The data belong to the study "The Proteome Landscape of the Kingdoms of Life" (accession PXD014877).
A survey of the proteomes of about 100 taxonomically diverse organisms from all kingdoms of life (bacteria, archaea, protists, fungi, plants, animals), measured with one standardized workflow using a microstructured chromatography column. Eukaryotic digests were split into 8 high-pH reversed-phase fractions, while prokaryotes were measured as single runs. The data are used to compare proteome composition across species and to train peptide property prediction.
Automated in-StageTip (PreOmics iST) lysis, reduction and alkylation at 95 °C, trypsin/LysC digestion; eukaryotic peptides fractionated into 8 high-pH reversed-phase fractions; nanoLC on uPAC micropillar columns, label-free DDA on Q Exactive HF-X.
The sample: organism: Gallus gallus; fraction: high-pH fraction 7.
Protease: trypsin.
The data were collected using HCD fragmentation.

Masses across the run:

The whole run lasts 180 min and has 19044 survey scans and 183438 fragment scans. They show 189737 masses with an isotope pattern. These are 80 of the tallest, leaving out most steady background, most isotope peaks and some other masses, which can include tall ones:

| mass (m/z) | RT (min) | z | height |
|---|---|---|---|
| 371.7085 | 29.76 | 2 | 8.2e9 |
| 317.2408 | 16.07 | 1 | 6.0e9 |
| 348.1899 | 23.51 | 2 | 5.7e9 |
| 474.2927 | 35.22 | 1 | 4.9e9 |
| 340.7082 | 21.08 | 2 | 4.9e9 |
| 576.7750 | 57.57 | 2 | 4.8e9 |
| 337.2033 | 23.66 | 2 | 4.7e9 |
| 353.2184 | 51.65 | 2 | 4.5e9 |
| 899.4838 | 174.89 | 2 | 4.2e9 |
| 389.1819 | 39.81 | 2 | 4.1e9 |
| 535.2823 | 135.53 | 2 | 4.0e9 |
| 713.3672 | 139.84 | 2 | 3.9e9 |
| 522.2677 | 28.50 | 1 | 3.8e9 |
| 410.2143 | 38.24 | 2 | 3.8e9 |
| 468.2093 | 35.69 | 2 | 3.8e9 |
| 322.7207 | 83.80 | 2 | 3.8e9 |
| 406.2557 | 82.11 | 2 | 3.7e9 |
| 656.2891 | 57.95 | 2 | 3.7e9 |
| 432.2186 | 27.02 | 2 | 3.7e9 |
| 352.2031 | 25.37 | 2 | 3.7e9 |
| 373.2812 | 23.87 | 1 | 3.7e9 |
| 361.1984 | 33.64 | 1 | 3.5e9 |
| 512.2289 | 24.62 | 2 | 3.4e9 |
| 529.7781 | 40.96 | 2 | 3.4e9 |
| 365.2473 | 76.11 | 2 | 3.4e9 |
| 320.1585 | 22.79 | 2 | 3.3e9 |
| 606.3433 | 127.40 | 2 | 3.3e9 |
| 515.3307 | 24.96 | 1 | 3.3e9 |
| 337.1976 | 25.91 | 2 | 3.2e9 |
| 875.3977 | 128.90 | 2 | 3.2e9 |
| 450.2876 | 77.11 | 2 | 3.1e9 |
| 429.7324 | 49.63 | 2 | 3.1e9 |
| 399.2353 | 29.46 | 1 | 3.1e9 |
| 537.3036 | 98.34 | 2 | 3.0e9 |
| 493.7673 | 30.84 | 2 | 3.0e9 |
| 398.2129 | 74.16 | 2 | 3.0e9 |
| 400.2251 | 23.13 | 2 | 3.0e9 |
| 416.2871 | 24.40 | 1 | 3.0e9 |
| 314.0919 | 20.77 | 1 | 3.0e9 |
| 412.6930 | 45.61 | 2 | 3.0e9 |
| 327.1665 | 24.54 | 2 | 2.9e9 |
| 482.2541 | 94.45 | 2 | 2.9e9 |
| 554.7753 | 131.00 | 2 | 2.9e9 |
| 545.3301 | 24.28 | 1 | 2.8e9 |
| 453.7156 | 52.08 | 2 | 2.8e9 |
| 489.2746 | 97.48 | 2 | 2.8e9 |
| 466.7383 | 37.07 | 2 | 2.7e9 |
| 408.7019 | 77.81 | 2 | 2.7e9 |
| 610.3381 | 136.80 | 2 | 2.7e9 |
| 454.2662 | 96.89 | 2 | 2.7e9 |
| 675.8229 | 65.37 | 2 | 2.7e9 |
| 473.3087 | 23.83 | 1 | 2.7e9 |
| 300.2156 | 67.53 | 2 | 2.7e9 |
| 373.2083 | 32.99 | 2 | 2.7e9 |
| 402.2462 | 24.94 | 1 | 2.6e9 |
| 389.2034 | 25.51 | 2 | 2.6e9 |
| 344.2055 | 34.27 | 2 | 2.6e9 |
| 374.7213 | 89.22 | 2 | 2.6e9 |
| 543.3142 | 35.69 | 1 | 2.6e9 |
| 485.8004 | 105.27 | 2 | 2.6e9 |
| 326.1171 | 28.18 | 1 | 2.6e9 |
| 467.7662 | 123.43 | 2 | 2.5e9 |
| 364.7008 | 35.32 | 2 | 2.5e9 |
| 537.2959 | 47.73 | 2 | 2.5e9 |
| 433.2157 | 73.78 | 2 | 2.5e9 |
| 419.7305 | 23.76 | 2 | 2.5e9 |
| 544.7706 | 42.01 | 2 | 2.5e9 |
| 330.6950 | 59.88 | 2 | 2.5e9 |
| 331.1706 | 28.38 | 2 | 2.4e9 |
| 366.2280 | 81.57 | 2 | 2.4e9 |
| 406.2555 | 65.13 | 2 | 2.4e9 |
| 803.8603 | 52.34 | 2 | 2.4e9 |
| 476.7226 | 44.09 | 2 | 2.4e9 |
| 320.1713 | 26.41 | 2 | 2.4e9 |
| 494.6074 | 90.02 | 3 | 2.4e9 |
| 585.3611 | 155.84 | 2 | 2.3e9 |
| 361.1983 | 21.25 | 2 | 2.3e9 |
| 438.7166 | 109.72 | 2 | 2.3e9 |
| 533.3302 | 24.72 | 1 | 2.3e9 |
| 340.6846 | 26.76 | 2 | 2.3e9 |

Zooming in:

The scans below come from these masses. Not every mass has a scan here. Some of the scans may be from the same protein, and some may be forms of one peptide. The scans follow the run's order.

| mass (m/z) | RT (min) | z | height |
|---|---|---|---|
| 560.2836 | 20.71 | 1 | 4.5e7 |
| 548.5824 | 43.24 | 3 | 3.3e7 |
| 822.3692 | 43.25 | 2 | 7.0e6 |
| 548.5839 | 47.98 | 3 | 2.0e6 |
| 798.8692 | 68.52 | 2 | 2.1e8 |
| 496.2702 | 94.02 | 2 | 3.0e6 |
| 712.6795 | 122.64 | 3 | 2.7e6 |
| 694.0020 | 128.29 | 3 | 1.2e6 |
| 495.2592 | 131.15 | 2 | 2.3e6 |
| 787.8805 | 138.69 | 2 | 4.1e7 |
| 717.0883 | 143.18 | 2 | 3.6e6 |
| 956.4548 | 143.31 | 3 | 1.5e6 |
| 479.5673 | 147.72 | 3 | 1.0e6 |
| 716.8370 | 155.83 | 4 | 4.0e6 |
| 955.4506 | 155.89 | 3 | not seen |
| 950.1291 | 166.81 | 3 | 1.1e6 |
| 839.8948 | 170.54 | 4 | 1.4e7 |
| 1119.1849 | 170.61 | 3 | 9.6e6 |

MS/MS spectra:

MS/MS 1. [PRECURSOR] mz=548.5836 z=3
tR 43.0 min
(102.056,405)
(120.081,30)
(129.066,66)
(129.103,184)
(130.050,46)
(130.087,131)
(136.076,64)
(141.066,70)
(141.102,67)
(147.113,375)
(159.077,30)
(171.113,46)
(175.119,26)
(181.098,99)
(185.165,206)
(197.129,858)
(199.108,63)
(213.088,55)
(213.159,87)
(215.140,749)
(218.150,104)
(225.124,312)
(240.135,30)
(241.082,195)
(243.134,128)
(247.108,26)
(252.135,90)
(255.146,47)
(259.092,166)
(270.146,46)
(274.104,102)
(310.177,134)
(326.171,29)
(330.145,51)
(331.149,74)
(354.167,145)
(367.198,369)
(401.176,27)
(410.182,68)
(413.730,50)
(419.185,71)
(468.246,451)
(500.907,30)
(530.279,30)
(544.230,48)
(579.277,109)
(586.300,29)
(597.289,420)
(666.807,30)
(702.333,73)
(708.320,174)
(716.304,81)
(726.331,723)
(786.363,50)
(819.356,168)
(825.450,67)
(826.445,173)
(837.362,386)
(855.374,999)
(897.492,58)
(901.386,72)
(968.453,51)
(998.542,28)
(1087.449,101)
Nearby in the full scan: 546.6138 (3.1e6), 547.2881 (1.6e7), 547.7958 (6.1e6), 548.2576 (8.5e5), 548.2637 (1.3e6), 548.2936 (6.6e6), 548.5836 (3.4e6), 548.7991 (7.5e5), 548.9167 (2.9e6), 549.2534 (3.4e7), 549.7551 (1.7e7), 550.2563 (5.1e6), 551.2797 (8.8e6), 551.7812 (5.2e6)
Fragment ions: 147.11 is y(1), 218.15 is y(2), 786.36 is y(7), 901.39 is y(8), 1087.45 is y(10), 544.23 is y(10)^2, 716.30 is y(14)^2, 213.16 is b(2), 129.10 is y(1)-H2O, 130.09 is y(1)-NH3, 468.25 is b(5)-H2O, 185.17 is a(2), 102.06 is imm(E)
Hits:
1. VLTGDAGEDAEC[Carbamidomethyl]HAAK - 0.90

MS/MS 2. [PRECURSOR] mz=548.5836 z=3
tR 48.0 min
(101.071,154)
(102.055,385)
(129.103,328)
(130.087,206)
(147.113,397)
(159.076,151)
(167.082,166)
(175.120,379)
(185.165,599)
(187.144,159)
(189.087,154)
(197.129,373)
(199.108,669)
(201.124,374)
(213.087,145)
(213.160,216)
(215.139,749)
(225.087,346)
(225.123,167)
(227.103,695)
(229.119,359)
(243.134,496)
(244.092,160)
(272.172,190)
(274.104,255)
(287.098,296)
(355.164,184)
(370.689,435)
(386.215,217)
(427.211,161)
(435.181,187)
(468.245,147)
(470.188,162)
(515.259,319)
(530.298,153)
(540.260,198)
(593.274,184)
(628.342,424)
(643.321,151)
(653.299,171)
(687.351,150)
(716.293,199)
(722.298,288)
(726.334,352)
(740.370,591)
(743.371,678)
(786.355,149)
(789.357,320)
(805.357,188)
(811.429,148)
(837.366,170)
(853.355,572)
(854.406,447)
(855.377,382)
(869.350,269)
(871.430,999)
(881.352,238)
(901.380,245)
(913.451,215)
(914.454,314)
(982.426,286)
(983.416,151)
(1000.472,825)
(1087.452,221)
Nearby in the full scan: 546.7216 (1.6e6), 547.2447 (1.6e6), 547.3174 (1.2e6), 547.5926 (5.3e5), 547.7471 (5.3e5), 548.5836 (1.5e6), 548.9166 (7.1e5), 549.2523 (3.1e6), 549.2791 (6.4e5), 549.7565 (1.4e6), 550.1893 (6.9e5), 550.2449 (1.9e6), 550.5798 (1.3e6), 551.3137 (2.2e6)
Same precursor as scan 1, but 5 min later. Shared peaks include that scan's b(2), y(1), y(7), y(8), y(10) and y(14)^2.
Fragment ions: 147.11 is y(1), 786.36 is y(7), 901.38 is y(8), 1087.45 is y(10), 716.29 is y(14)^2, 213.16 is b(2), 129.10 is y(1)-H2O, 130.09 is y(1)-NH3, 201.12 is y(2)-NH3, 468.25 is b(5)-H2O, 185.17 is a(2), 102.06 is imm(E)
Hits:
1. VLTGDAGEDAEC[Carbamidomethyl]HAAK - 0.90

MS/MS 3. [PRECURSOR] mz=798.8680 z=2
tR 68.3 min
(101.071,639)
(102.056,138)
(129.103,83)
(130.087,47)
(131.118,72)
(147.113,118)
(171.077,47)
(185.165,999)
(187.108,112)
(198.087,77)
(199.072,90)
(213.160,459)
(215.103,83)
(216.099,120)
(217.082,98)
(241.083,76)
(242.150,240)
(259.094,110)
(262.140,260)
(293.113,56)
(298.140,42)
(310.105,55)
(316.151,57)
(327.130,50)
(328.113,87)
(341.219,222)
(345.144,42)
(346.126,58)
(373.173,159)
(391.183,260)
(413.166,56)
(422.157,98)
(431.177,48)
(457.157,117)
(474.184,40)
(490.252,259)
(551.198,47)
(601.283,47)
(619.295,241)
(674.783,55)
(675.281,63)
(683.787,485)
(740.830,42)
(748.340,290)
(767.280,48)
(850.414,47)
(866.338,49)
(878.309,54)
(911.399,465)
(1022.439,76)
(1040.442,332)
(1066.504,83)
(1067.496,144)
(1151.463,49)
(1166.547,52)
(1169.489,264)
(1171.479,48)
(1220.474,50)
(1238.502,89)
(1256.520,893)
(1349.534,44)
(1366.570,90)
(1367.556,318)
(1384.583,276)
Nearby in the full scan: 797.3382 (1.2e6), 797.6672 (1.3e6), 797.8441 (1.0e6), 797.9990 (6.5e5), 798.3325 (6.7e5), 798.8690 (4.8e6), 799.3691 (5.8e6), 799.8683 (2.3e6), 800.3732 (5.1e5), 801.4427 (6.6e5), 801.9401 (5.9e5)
Fragment ions: 147.11 is y(1), 262.14 is y(2), 391.18 is y(3), 490.25 is y(4), 619.30 is y(5), 748.34 is y(6), 911.40 is y(7), 1040.44 is y(8), 1169.49 is y(9), 1256.52 is y(10), 1384.58 is y(11), 213.16 is b(2), 341.22 is b(3), 129.10 is y(1)-H2O, 130.09 is y(1)-NH3, 373.17 is y(3)-H2O, 601.28 is y(5)-H2O, 1022.44 is y(8)-H2O, 1238.50 is y(10)-H2O, 1366.57 is y(11)-H2O, 1367.56 is y(11)-NH3, 683.79 is y(11)-H2O^2, 740.83 is y(12)-NH3^2, 185.17 is a(2), 198.09 is int. QS-H2O, 199.07 is int. SE-H2O, 216.10 is int. QS, 217.08 is int. SE, 241.08 is int. EE-H2O, 242.15 is int. LQ, 259.09 is int. EE, 293.11 is int. EY, 327.13 is int. QSE-H2O, 328.11 is int. SEE-H2O, 345.14 is int. QSE, 346.13 is int. SEE, 422.16 is int. EEY, 474.18 is int. QSEE, 551.20 is int. EEYE, 101.07 is imm(Q), 102.06 is imm(E)
Hits:
1. VLQSEEYEEVEDK - 0.99

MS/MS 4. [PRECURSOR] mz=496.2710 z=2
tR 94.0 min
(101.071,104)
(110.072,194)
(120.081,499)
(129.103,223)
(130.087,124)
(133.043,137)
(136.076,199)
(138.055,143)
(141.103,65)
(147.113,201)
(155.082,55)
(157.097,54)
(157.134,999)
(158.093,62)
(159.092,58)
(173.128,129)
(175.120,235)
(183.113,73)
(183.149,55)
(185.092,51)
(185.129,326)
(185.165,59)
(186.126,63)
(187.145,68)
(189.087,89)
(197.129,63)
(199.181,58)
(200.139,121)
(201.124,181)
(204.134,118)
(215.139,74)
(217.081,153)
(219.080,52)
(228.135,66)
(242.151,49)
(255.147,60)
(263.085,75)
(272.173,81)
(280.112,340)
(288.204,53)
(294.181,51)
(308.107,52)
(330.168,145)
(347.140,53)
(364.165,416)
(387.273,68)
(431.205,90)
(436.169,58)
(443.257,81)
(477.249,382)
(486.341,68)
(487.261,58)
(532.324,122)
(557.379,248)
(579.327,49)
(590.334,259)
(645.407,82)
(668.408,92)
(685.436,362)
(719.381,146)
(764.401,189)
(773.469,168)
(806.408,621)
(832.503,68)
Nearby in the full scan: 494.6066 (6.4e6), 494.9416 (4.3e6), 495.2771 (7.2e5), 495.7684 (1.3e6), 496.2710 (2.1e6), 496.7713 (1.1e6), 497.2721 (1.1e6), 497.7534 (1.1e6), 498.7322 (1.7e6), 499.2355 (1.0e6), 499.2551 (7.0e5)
Fragment ions: 175.12 is y(1), 272.17 is y(2), 532.32 is y(4), 645.41 is y(5), 773.47 is y(6), 219.08 is b(2), 347.14 is b(3), 158.09 is y(1)-NH3, 255.15 is y(2)-NH3, 155.08 is b(2)-CH4SO, 101.07 is imm(Q), 120.08 is imm(F)
Hits:
1. AM[Oxidation]QIFLPR - 0.70

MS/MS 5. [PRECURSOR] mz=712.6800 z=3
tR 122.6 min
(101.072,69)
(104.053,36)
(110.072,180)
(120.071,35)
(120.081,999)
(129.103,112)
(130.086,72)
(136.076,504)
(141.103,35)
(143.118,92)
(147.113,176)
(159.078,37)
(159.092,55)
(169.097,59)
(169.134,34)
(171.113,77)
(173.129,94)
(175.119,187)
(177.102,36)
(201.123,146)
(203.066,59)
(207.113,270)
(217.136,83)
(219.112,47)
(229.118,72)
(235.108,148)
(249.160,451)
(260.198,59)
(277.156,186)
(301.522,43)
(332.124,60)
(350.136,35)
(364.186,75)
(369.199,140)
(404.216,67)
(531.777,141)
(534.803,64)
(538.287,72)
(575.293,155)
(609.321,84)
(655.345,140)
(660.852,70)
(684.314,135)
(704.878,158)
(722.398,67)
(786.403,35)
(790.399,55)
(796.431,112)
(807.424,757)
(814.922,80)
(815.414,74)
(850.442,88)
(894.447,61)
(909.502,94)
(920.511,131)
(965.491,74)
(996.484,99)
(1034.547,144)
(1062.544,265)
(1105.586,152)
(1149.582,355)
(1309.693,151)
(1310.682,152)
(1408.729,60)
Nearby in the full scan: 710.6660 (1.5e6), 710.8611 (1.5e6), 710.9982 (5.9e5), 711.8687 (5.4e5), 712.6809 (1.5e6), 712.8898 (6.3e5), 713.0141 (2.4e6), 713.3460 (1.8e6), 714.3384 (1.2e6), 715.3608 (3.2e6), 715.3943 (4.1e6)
Fragment ions: 175.12 is y(1), 369.20 is y(2), 807.42 is y(6), 404.22 is y(6)^2, 920.51 is y(7), 1034.55 is y(8), 1105.59 is y(9), 1309.69 is y(11), 655.35 is y(11)^2, 1408.73 is y(12), 704.88 is y(12)^2, 786.40 is y(13)^2, 814.92 is y(14)^2, 850.44 is y(15)^2, 235.11 is b(2), 350.14 is b(3), 790.40 is y(6)-NH3, 332.12 is b(3)-H2O, 207.11 is a(2), 159.08 is int. SA, 203.07 is int. SD, 219.11 is int. FA, 101.07 is imm(Q), 110.07 is imm(H), 120.08 is imm(F), 136.08 is imm(Y)
Hits:
1. FSDSAGYVGFANLPNQVH[Carbamidomethyl]R - 0.90

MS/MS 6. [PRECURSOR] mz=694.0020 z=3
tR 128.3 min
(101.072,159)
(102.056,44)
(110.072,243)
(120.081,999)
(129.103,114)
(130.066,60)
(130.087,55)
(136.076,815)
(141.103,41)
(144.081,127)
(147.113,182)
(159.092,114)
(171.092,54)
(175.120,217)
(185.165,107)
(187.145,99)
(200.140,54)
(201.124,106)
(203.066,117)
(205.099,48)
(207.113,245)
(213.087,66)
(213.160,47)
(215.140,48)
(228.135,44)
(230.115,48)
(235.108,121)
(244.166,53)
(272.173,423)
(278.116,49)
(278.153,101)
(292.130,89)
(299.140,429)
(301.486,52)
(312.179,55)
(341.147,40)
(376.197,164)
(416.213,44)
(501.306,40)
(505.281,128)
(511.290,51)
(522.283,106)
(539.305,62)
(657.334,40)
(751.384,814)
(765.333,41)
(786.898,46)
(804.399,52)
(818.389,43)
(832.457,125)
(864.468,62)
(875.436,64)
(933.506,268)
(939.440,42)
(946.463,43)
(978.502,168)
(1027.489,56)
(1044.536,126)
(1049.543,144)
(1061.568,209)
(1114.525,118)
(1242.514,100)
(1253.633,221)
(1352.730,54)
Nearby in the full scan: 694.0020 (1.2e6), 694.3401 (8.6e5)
Against scan 5, this peptide measures about 56.03 Da lighter. The peaks in common include scan 5's b(2) and y(1). Moved by the same mass, divided by the ion's charge: that scan's y(6) to 751.38, y(6)^2 to 376.20, y(7) to 864.47, y(8) to 978.50, y(9) to 1049.54.
Fragment ions: 175.12 is y(1), 312.18 is y(2), 539.31 is y(4), 751.38 is y(6), 376.20 is y(6)^2, 864.47 is y(7), 978.50 is y(8), 1049.54 is y(9), 1253.63 is y(11), 1352.73 is y(12), 786.90 is y(14)^2, 235.11 is b(2), 522.28 is y(4)-NH3, 207.11 is a(2), 200.14 is int. NL-CO, 203.07 is int. SD, 205.10 is int. GF, 213.09 is int. PN[Deamidated], 228.14 is int. NL, 292.13 is int. AGY, 341.15 is int. PN[Deamidated]Q, 101.07 is imm(Q), 110.07 is imm(H), 120.08 is imm(F), 136.08 is imm(Y)
Hits:
1. FSDSAGYVGFANLPN[Deamidated]QVHR - 0.95

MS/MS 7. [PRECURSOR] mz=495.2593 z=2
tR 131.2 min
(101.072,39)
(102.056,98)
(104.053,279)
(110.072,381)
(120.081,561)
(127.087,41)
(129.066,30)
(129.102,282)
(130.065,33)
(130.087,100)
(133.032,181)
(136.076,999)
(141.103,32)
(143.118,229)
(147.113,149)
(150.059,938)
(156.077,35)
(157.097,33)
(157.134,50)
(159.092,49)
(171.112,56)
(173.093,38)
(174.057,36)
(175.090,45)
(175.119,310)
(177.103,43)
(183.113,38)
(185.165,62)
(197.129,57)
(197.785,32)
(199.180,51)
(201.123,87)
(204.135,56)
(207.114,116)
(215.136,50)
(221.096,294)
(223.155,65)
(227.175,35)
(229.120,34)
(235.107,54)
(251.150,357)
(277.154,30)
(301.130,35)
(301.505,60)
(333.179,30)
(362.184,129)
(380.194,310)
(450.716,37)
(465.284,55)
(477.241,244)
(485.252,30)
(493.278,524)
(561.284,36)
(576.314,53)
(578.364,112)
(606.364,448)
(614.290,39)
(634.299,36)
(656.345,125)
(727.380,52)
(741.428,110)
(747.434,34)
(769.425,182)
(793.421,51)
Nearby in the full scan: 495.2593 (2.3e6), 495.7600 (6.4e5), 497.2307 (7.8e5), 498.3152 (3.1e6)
Fragment ions: 150.06 is y(1), 221.10 is y(2), 251.15 is b(2), 380.19 is b(3), 493.28 is b(4), 606.36 is b(5), 769.43 is b(6), 362.18 is b(3)-H2O, 223.16 is a(2), 465.28 is a(4), 578.36 is a(5), 741.43 is a(6), 199.18 is int. II-CO, 207.11 is int. YA-CO, 227.18 is int. II, 235.11 is int. YA, 277.15 is int. IY, 102.06 is imm(E), 104.05 is imm(M), 110.07 is imm(H), 136.08 is imm(Y)
Hits:
1. HLEIIYAM - 0.99

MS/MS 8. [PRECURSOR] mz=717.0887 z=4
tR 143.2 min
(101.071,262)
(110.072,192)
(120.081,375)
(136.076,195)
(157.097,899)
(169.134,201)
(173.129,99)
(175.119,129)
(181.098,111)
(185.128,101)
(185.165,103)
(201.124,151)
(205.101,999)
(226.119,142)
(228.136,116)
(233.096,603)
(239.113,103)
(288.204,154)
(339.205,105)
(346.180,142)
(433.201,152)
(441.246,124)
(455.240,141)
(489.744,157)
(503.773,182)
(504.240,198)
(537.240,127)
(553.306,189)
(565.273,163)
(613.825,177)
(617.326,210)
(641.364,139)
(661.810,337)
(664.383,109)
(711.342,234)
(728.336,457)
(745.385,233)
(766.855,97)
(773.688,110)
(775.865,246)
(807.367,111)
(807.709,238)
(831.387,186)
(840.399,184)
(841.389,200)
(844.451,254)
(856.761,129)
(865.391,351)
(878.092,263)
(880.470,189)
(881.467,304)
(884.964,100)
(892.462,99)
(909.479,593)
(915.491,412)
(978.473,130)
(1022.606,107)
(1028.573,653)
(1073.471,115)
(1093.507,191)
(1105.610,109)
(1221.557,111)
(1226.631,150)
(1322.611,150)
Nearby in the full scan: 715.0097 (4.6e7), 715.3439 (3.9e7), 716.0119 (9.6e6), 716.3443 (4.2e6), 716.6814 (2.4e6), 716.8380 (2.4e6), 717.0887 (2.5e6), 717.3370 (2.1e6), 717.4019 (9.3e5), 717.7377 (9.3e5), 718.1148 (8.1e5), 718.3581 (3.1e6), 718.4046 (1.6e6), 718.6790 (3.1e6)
Fragment ions: 175.12 is y(1), 565.27 is y(4), 728.34 is y(5), 865.39 is y(6), 433.20 is y(6)^2, 978.47 is y(7), 489.74 is y(7)^2, 1093.51 is y(8), 1221.56 is y(9), 1322.61 is y(10), 661.81 is y(10)^2, 711.34 is y(11)^2, 775.87 is y(12)^2, 773.69 is y(18)^3, 807.37 is y(19)^3, 840.40 is y(20)^3, 878.09 is y(21)^3, 233.10 is b(2), 346.18 is b(3), 1073.47 is b(9), 537.24 is b(9)^2, 766.86 is y(12)-H2O^2, 831.39 is y(13)-NH3^2, 205.10 is a(2), 173.13 is int. VT-CO, 201.12 is int. VT, 239.11 is int. TH, 101.07 is imm(Q), 110.07 is imm(H), 120.08 is imm(F), 136.08 is imm(Y), 807.71 is y(19)^3 iso1
Hits:
1. TMLVTHM[Oxidation]QDLQEVTQDLHYENFR picked at isotope +1 - 0.95

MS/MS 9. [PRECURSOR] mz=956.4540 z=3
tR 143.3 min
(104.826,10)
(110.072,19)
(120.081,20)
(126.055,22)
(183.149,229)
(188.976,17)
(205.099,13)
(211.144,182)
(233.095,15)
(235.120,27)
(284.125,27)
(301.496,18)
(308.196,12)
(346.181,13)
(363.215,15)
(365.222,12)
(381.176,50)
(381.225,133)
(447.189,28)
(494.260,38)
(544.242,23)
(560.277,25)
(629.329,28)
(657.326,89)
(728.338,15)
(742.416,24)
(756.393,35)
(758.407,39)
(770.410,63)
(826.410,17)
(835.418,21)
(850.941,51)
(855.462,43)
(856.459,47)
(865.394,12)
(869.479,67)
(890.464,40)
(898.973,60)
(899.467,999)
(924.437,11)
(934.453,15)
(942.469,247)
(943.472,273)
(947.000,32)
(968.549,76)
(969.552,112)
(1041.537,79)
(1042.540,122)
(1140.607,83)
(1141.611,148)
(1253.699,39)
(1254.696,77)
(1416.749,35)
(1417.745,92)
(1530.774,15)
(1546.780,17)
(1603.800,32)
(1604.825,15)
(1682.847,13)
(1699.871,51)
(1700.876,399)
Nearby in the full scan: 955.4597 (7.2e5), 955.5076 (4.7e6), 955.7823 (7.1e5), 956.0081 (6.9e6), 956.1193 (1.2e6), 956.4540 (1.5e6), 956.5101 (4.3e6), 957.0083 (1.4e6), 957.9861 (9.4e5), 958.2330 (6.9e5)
Fragment ions: 728.34 is y(5), 865.39 is y(6), 233.10 is b(2), 346.18 is b(3), 205.10 is a(2), 110.07 is imm(H), 120.08 is imm(F)
Hits:
1. TMLVTHM[Oxidation]QDLQEVTQDLHYENFR picked at isotope +3 - 0.60

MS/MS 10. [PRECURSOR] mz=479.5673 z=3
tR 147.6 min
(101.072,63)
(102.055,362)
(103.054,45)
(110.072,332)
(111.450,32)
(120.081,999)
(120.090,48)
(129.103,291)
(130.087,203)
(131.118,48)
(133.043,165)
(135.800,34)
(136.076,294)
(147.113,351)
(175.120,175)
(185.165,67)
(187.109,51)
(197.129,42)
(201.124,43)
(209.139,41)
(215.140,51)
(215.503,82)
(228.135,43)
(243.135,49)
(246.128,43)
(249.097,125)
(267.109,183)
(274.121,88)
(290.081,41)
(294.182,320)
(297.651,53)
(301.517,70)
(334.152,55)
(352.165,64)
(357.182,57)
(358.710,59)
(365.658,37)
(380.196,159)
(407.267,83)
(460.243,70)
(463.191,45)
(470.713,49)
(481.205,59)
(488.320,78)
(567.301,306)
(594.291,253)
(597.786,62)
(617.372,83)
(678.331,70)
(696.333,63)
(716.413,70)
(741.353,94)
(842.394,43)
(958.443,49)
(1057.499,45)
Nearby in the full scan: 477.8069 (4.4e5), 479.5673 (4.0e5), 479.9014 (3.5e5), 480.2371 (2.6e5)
Fragment ions: 147.11 is y(1), 294.18 is y(2), 407.27 is y(3), 567.30 is y(4), 696.33 is y(5), 958.44 is y(7), 1057.50 is y(8), 597.79 is y(9)^2, 243.14 is b(2), 380.20 is b(3), 594.29 is b(5), 297.65 is b(5)^2, 741.35 is b(6), 129.10 is y(1)-H2O, 130.09 is y(1)-NH3, 678.33 is y(5)-H2O, 470.71 is y(7)-H2O^2, 215.14 is a(2), 246.13 is int. C[Carbamidomethyl]L-CO, 249.10 is int. EH-H2O, 267.11 is int. EH, 274.12 is int. C[Carbamidomethyl]L, 290.08 is int. EC[Carbamidomethyl], 352.17 is int. HVD, 481.21 is int. EHVD, 102.06 is imm(E), 110.07 is imm(H), 120.08 is imm(F), 133.04 is imm(C(cam))
Hits:
1. LEHVDFEC[Carbamidomethyl]LFK - 0.99

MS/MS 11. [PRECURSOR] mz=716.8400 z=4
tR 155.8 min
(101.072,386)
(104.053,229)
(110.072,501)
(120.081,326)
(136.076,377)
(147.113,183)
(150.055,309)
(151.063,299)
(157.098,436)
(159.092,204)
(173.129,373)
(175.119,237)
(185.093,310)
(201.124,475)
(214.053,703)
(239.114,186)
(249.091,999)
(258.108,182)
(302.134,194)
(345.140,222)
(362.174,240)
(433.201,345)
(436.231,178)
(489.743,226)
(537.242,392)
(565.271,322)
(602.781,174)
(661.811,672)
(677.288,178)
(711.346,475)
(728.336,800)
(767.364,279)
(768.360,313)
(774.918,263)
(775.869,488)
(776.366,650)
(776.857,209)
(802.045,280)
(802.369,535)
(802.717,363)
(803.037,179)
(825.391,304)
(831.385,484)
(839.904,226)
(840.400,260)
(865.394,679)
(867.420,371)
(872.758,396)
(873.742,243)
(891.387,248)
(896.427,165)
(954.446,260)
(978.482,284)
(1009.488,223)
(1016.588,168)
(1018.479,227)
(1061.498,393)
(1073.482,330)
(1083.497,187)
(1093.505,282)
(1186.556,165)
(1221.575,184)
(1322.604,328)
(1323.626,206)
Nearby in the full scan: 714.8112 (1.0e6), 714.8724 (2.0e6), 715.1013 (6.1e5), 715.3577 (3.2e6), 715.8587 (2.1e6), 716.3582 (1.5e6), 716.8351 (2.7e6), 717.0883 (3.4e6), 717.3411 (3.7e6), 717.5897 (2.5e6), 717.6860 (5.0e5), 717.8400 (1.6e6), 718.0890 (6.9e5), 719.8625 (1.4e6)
Fragment ions: 175.12 is y(1), 436.23 is y(3), 565.27 is y(4), 728.34 is y(5), 865.39 is y(6), 433.20 is y(6)^2, 978.48 is y(7), 489.74 is y(7)^2, 1093.51 is y(8), 1221.58 is y(9), 1322.60 is y(10), 661.81 is y(10)^2, 711.35 is y(11)^2, 775.87 is y(12)^2, 839.90 is y(13)^2, 896.43 is y(14)^2, 1083.50 is y(17)^2, 768.36 is y(18)^3, 802.05 is y(19)^3, 872.76 is y(21)^3, 249.09 is b(2), 362.17 is b(3), 1073.48 is b(9), 537.24 is b(9)^2, 1186.56 is b(10), 767.36 is b(19)^3, 602.78 is y(9)-NH3^2, 831.39 is y(13)-NH3^2, 185.09 is b(2)-CH4SO, 173.13 is int. VT-CO, 201.12 is int. VT, 239.11 is int. TH, 258.11 is int. QE, 345.14 is int. TQD, 101.07 is imm(Q), 104.05 is imm(M), 110.07 is imm(H), 120.08 is imm(F), 136.08 is imm(Y), 776.37 is y(12)^2 iso1, 840.40 is y(13)^2 iso1
Hits:
1. TM[Oxidation]LVTHMQDLQEVTQDLHYENFR - 0.99

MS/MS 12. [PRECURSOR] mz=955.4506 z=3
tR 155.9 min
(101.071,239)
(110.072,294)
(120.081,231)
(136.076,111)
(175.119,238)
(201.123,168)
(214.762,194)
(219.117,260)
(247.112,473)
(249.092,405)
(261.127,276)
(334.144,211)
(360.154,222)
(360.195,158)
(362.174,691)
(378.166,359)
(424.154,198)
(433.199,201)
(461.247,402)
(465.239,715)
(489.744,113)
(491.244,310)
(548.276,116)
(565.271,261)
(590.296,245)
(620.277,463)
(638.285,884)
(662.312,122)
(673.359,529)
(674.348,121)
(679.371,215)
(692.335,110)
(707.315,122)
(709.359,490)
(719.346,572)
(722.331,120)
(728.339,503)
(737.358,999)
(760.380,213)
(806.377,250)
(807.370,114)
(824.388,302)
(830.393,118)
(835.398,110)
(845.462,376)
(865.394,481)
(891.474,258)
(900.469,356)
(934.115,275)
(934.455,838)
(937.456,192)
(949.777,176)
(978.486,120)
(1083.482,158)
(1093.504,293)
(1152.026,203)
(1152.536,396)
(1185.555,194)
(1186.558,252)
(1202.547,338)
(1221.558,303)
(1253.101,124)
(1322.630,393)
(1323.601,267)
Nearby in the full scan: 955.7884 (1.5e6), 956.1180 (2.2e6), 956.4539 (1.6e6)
Same neutral mass as scan 11, in a different charge state and at about the same time. Shared peaks include that scan's y(6), y(6)^2, y(7), y(7)^2, y(8), y(9), y(10) and y(17)^2.
Fragment ions: 175.12 is y(1), 565.27 is y(4), 728.34 is y(5), 865.39 is y(6), 433.20 is y(6)^2, 978.49 is y(7), 489.74 is y(7)^2, 1093.50 is y(8), 1221.56 is y(9), 1322.63 is y(10), 1083.48 is y(17)^2, 1152.03 is y(18)^2, 1202.55 is y(19)^2, 249.09 is b(2), 362.17 is b(3), 461.25 is b(4), 830.39 is b(7), 1186.56 is b(10), 722.33 is b(12)^2, 934.12 is precursor-CH4SO^3, 949.78 is precursor-NH3^3, 360.20 is int. M[Oxidation]LV, 101.07 is imm(Q), 110.07 is imm(H), 120.08 is imm(F), 136.08 is imm(Y), 934.46 is precursor-CH4SO^3 iso1, 1152.54 is y(18)^2 iso1
Hits:
1. TM[Oxidation]LVTHMQDLQEVTQDLHYENFR - 0.99

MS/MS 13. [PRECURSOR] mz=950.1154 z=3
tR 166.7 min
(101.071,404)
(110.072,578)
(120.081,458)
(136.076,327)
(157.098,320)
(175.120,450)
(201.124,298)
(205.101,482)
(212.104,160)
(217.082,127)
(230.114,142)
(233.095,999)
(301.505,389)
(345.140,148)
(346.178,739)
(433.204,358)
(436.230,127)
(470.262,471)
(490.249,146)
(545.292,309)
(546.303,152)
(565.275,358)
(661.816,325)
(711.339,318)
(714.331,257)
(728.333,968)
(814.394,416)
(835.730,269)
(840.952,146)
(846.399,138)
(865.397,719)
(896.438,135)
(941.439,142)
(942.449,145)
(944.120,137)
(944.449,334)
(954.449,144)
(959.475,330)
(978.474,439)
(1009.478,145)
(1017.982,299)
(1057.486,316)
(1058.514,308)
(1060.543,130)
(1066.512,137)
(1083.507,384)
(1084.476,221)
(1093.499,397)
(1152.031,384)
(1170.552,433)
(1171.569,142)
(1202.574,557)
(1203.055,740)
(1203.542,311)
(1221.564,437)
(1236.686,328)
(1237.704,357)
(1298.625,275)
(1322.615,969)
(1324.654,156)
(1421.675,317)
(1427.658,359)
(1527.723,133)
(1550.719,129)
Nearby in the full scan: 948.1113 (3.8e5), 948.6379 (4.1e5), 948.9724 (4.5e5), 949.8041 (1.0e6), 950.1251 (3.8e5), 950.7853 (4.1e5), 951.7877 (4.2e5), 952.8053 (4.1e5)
Compared with scan 12, this peptide measures about 16.01 Da lighter. Shared peaks include scan 12's y(6), y(6)^2, y(7), y(8), y(9), y(10), y(18)^2 and y(19)^2. Shifted by that mass, divided by the ion's charge: scan 12's b(7) to 814.39, b(10) to 1170.55, b(12)^2 to 714.33.
Fragment ions: 175.12 is y(1), 436.23 is y(3), 565.28 is y(4), 728.33 is y(5), 865.40 is y(6), 433.20 is y(6)^2, 978.47 is y(7), 1093.50 is y(8), 1221.56 is y(9), 1322.62 is y(10), 661.82 is y(10)^2, 1421.68 is y(11), 711.34 is y(11)^2, 1550.72 is y(12), 896.44 is y(14)^2, 1017.98 is y(16)^2, 1083.51 is y(17)^2, 1152.03 is y(18)^2, 1202.57 is y(19)^2, 233.10 is b(2), 346.18 is b(3), 546.30 is b(5), 814.39 is b(7), 942.45 is b(8), 1057.49 is b(9), 1170.55 is b(10), 1298.63 is b(11), 1427.66 is b(12), 714.33 is b(12)^2, 1203.54 is y(9)-H2O, 1009.48 is y(16)-NH3^2, 205.10 is a(2), 944.12 is precursor-H2O^3, 944.45 is precursor-NH3^3, 201.12 is int. VT, 212.10 is int. TQ-H2O, 230.11 is int. TQ, 345.14 is int. TQD, 470.26 is int. LQEV, 101.07 is imm(Q), 110.07 is imm(H), 120.08 is imm(F), 136.08 is imm(Y)
Hits:
1. TMLVTHMQDLQEVTQDLHYENFR - 0.99

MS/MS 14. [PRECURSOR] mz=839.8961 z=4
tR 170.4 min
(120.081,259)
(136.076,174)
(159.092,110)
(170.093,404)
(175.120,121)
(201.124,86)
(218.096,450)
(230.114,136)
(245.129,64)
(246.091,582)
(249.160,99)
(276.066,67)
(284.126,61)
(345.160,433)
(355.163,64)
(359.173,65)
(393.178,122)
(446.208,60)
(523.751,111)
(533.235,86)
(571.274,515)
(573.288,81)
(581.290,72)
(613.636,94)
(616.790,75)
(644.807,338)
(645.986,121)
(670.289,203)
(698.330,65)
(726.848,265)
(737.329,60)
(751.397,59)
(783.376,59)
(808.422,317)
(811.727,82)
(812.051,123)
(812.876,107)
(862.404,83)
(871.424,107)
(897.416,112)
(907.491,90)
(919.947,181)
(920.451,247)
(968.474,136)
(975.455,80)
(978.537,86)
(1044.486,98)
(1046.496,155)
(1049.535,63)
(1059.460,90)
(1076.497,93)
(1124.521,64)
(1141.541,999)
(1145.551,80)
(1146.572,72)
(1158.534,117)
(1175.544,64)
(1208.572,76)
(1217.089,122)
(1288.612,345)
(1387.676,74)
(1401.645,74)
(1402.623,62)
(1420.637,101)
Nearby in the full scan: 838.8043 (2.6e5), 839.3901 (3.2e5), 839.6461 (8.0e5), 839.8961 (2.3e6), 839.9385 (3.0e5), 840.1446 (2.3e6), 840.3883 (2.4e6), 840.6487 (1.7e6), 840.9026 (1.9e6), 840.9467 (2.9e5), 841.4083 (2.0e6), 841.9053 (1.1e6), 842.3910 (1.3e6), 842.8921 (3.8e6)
Fragment ions: 175.12 is y(1), 533.24 is y(4), 670.29 is y(5), 783.38 is y(6), 897.42 is y(7), 1044.49 is y(8), 1141.54 is y(9), 571.27 is y(9)^2, 1288.61 is y(10), 644.81 is y(10)^2, 1387.68 is y(11), 871.42 is y(15)^2, 919.95 is y(16)^2, 613.64 is y(16)^3, 968.47 is y(17)^2, 645.99 is y(17)^3, 1217.09 is y(21)^2, 811.73 is y(21)^3, 246.09 is b(2), 345.16 is b(3), 446.21 is b(4), 737.33 is b(6), 1420.64 is b(11), 1124.52 is y(9)-NH3, 1208.57 is y(21)-NH3^2, 1402.62 is b(11)-H2O, 218.10 is a(2), 201.12 is int. VT, 230.11 is int. TQ, 245.13 is int. FP, 284.13 is int. PGE, 355.16 is int. PGEA, 359.17 is int. PFN, 393.18 is int. TQY, 120.08 is imm(F), 136.08 is imm(Y), 159.09 is imm(W), 920.45 is y(16)^2 iso1
Hits:
1. NMVTQYWPDREPPPGEAVFPFNIHENDR picked at isotope +1 - 0.99

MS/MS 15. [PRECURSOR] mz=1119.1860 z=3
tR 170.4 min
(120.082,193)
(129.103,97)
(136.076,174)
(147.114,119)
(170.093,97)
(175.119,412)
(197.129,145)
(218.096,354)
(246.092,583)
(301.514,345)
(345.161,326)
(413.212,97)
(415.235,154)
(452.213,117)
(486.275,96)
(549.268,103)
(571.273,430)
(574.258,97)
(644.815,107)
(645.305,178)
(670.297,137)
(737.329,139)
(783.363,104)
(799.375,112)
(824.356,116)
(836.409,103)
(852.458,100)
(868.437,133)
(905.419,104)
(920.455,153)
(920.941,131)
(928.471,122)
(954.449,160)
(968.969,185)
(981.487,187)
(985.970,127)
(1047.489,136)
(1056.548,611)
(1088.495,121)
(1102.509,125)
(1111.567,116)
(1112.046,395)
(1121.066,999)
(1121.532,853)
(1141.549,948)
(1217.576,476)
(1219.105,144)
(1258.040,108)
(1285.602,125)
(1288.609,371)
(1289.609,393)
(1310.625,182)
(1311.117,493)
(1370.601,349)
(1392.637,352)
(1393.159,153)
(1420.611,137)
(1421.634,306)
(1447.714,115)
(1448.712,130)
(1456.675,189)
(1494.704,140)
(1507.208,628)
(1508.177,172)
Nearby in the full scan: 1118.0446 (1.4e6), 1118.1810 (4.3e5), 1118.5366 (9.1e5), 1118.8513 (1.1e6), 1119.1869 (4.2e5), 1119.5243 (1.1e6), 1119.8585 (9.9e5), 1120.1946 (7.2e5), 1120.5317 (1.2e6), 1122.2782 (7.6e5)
Fragment ions: 175.12 is y(1), 670.30 is y(5), 783.36 is y(6), 1141.55 is y(9), 571.27 is y(9)^2, 1288.61 is y(10), 644.82 is y(10)^2, 246.09 is b(2), 345.16 is b(3), 574.26 is b(5), 737.33 is b(6), 1420.61 is b(11), 1102.51 is y(19)-NH3^2, 218.10 is a(2), 1392.64 is a(11), 415.24 is int. AVFP, 452.21 is int. PPGEA, 549.27 is int. PPPGEA, 120.08 is imm(F), 136.08 is imm(Y), 1289.61 is y(10) iso1
Hits:
1. NMVTQYWPDREPPPGEAVFPFNIHENDR - 0.90

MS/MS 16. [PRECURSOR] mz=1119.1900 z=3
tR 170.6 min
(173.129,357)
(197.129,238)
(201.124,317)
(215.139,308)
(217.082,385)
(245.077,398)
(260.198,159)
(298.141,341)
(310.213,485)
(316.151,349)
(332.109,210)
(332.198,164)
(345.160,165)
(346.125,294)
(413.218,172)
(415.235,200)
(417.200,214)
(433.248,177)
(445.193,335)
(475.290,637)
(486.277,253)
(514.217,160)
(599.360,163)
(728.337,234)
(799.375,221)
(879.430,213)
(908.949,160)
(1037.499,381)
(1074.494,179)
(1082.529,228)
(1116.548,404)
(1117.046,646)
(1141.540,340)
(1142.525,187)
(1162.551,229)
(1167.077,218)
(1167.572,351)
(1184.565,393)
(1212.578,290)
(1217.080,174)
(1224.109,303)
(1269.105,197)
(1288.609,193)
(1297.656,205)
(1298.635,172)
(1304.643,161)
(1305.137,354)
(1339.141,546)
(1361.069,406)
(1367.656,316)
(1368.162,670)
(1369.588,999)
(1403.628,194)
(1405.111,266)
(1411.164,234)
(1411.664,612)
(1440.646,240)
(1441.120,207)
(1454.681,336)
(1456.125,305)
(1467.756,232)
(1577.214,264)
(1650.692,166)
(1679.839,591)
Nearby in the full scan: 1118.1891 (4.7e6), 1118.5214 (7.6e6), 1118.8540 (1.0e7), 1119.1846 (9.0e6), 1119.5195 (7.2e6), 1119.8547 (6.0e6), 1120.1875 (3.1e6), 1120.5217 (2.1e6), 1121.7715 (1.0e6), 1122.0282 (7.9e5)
The same precursor as scan 15 and at about the same time. Shared peaks include that scan's b(3), y(9) and y(10).
Fragment ions: 1141.54 is y(9), 1288.61 is y(10), 1217.08 is y(21)^2, 1037.50 is y(26)^3, 345.16 is b(3), 1403.63 is b(11)-NH3
Hits:
1. NMVTQYWPDREPPPGEAVFPFNIHENDR - 0.60

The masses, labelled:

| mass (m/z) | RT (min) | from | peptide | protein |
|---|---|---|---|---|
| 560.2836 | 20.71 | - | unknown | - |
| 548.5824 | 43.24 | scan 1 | VLTGDAGEDAEC[Carbamidomethyl]HAAK | IPO8 |
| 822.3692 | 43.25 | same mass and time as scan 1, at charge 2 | VLTGDAGEDAEC[Carbamidomethyl]HAAK | IPO8 |
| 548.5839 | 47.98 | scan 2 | VLTGDAGEDAEC[Carbamidomethyl]HAAK | IPO8 |
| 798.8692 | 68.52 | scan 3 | VLQSEEYEEVEDK | IPO8 |
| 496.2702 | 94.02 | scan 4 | AM[Oxidation]QIFLPR (uncertain) | IPO8, if the peptide is right |
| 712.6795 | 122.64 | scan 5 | FSDSAGYVGFANLPNQVH[Carbamidomethyl]R | SEPTIN2 |
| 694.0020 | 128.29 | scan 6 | FSDSAGYVGFANLPN[Deamidated]QVHR | SEPTIN2 |
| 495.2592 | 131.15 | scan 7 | HLEIIYAM | IPO8 |
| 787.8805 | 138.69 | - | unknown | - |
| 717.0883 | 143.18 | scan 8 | TMLVTHM[Oxidation]QDLQEVTQDLHYENFR picked at isotope +1 | SEPTIN2 |
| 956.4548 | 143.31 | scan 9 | TMLVTHM[Oxidation]QDLQEVTQDLHYENFR picked at isotope +3 (uncertain) | SEPTIN2, if the peptide is right |
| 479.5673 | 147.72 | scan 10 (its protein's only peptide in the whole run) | LEHVDFEC[Carbamidomethyl]LFK | Dennd2c (rests on one peptide) |
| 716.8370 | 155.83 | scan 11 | TM[Oxidation]LVTHMQDLQEVTQDLHYENFR | SEPTIN2 |
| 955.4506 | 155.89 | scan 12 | TM[Oxidation]LVTHMQDLQEVTQDLHYENFR | SEPTIN2 |
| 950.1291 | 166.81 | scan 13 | TMLVTHMQDLQEVTQDLHYENFR | SEPTIN2 |
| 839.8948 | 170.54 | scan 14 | NMVTQYWPDREPPPGEAVFPFNIHENDR picked at isotope +1 | IPO8 |
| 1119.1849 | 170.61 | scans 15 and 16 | NMVTQYWPDREPPPGEAVFPFNIHENDR | IPO8 |

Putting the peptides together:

- Scans 1, 2, 3, 7, 14 and 15: 4 peptides of Importin 8 (IPO8, A0A8V0YKZ3). These scans cover residues 62-89, 592-604, 714-721 and 725-740 of its 1013 residues. Scans 4 and 16 may belong here too.
- Scans 5, 6, 8, 11, 12 and 13: 2 peptides of Septin-2 (SEPTIN2, Q5ZMH1). These scans cover residues 10-28 and 277-299 of its 349 residues. Scan 9 may belong here too.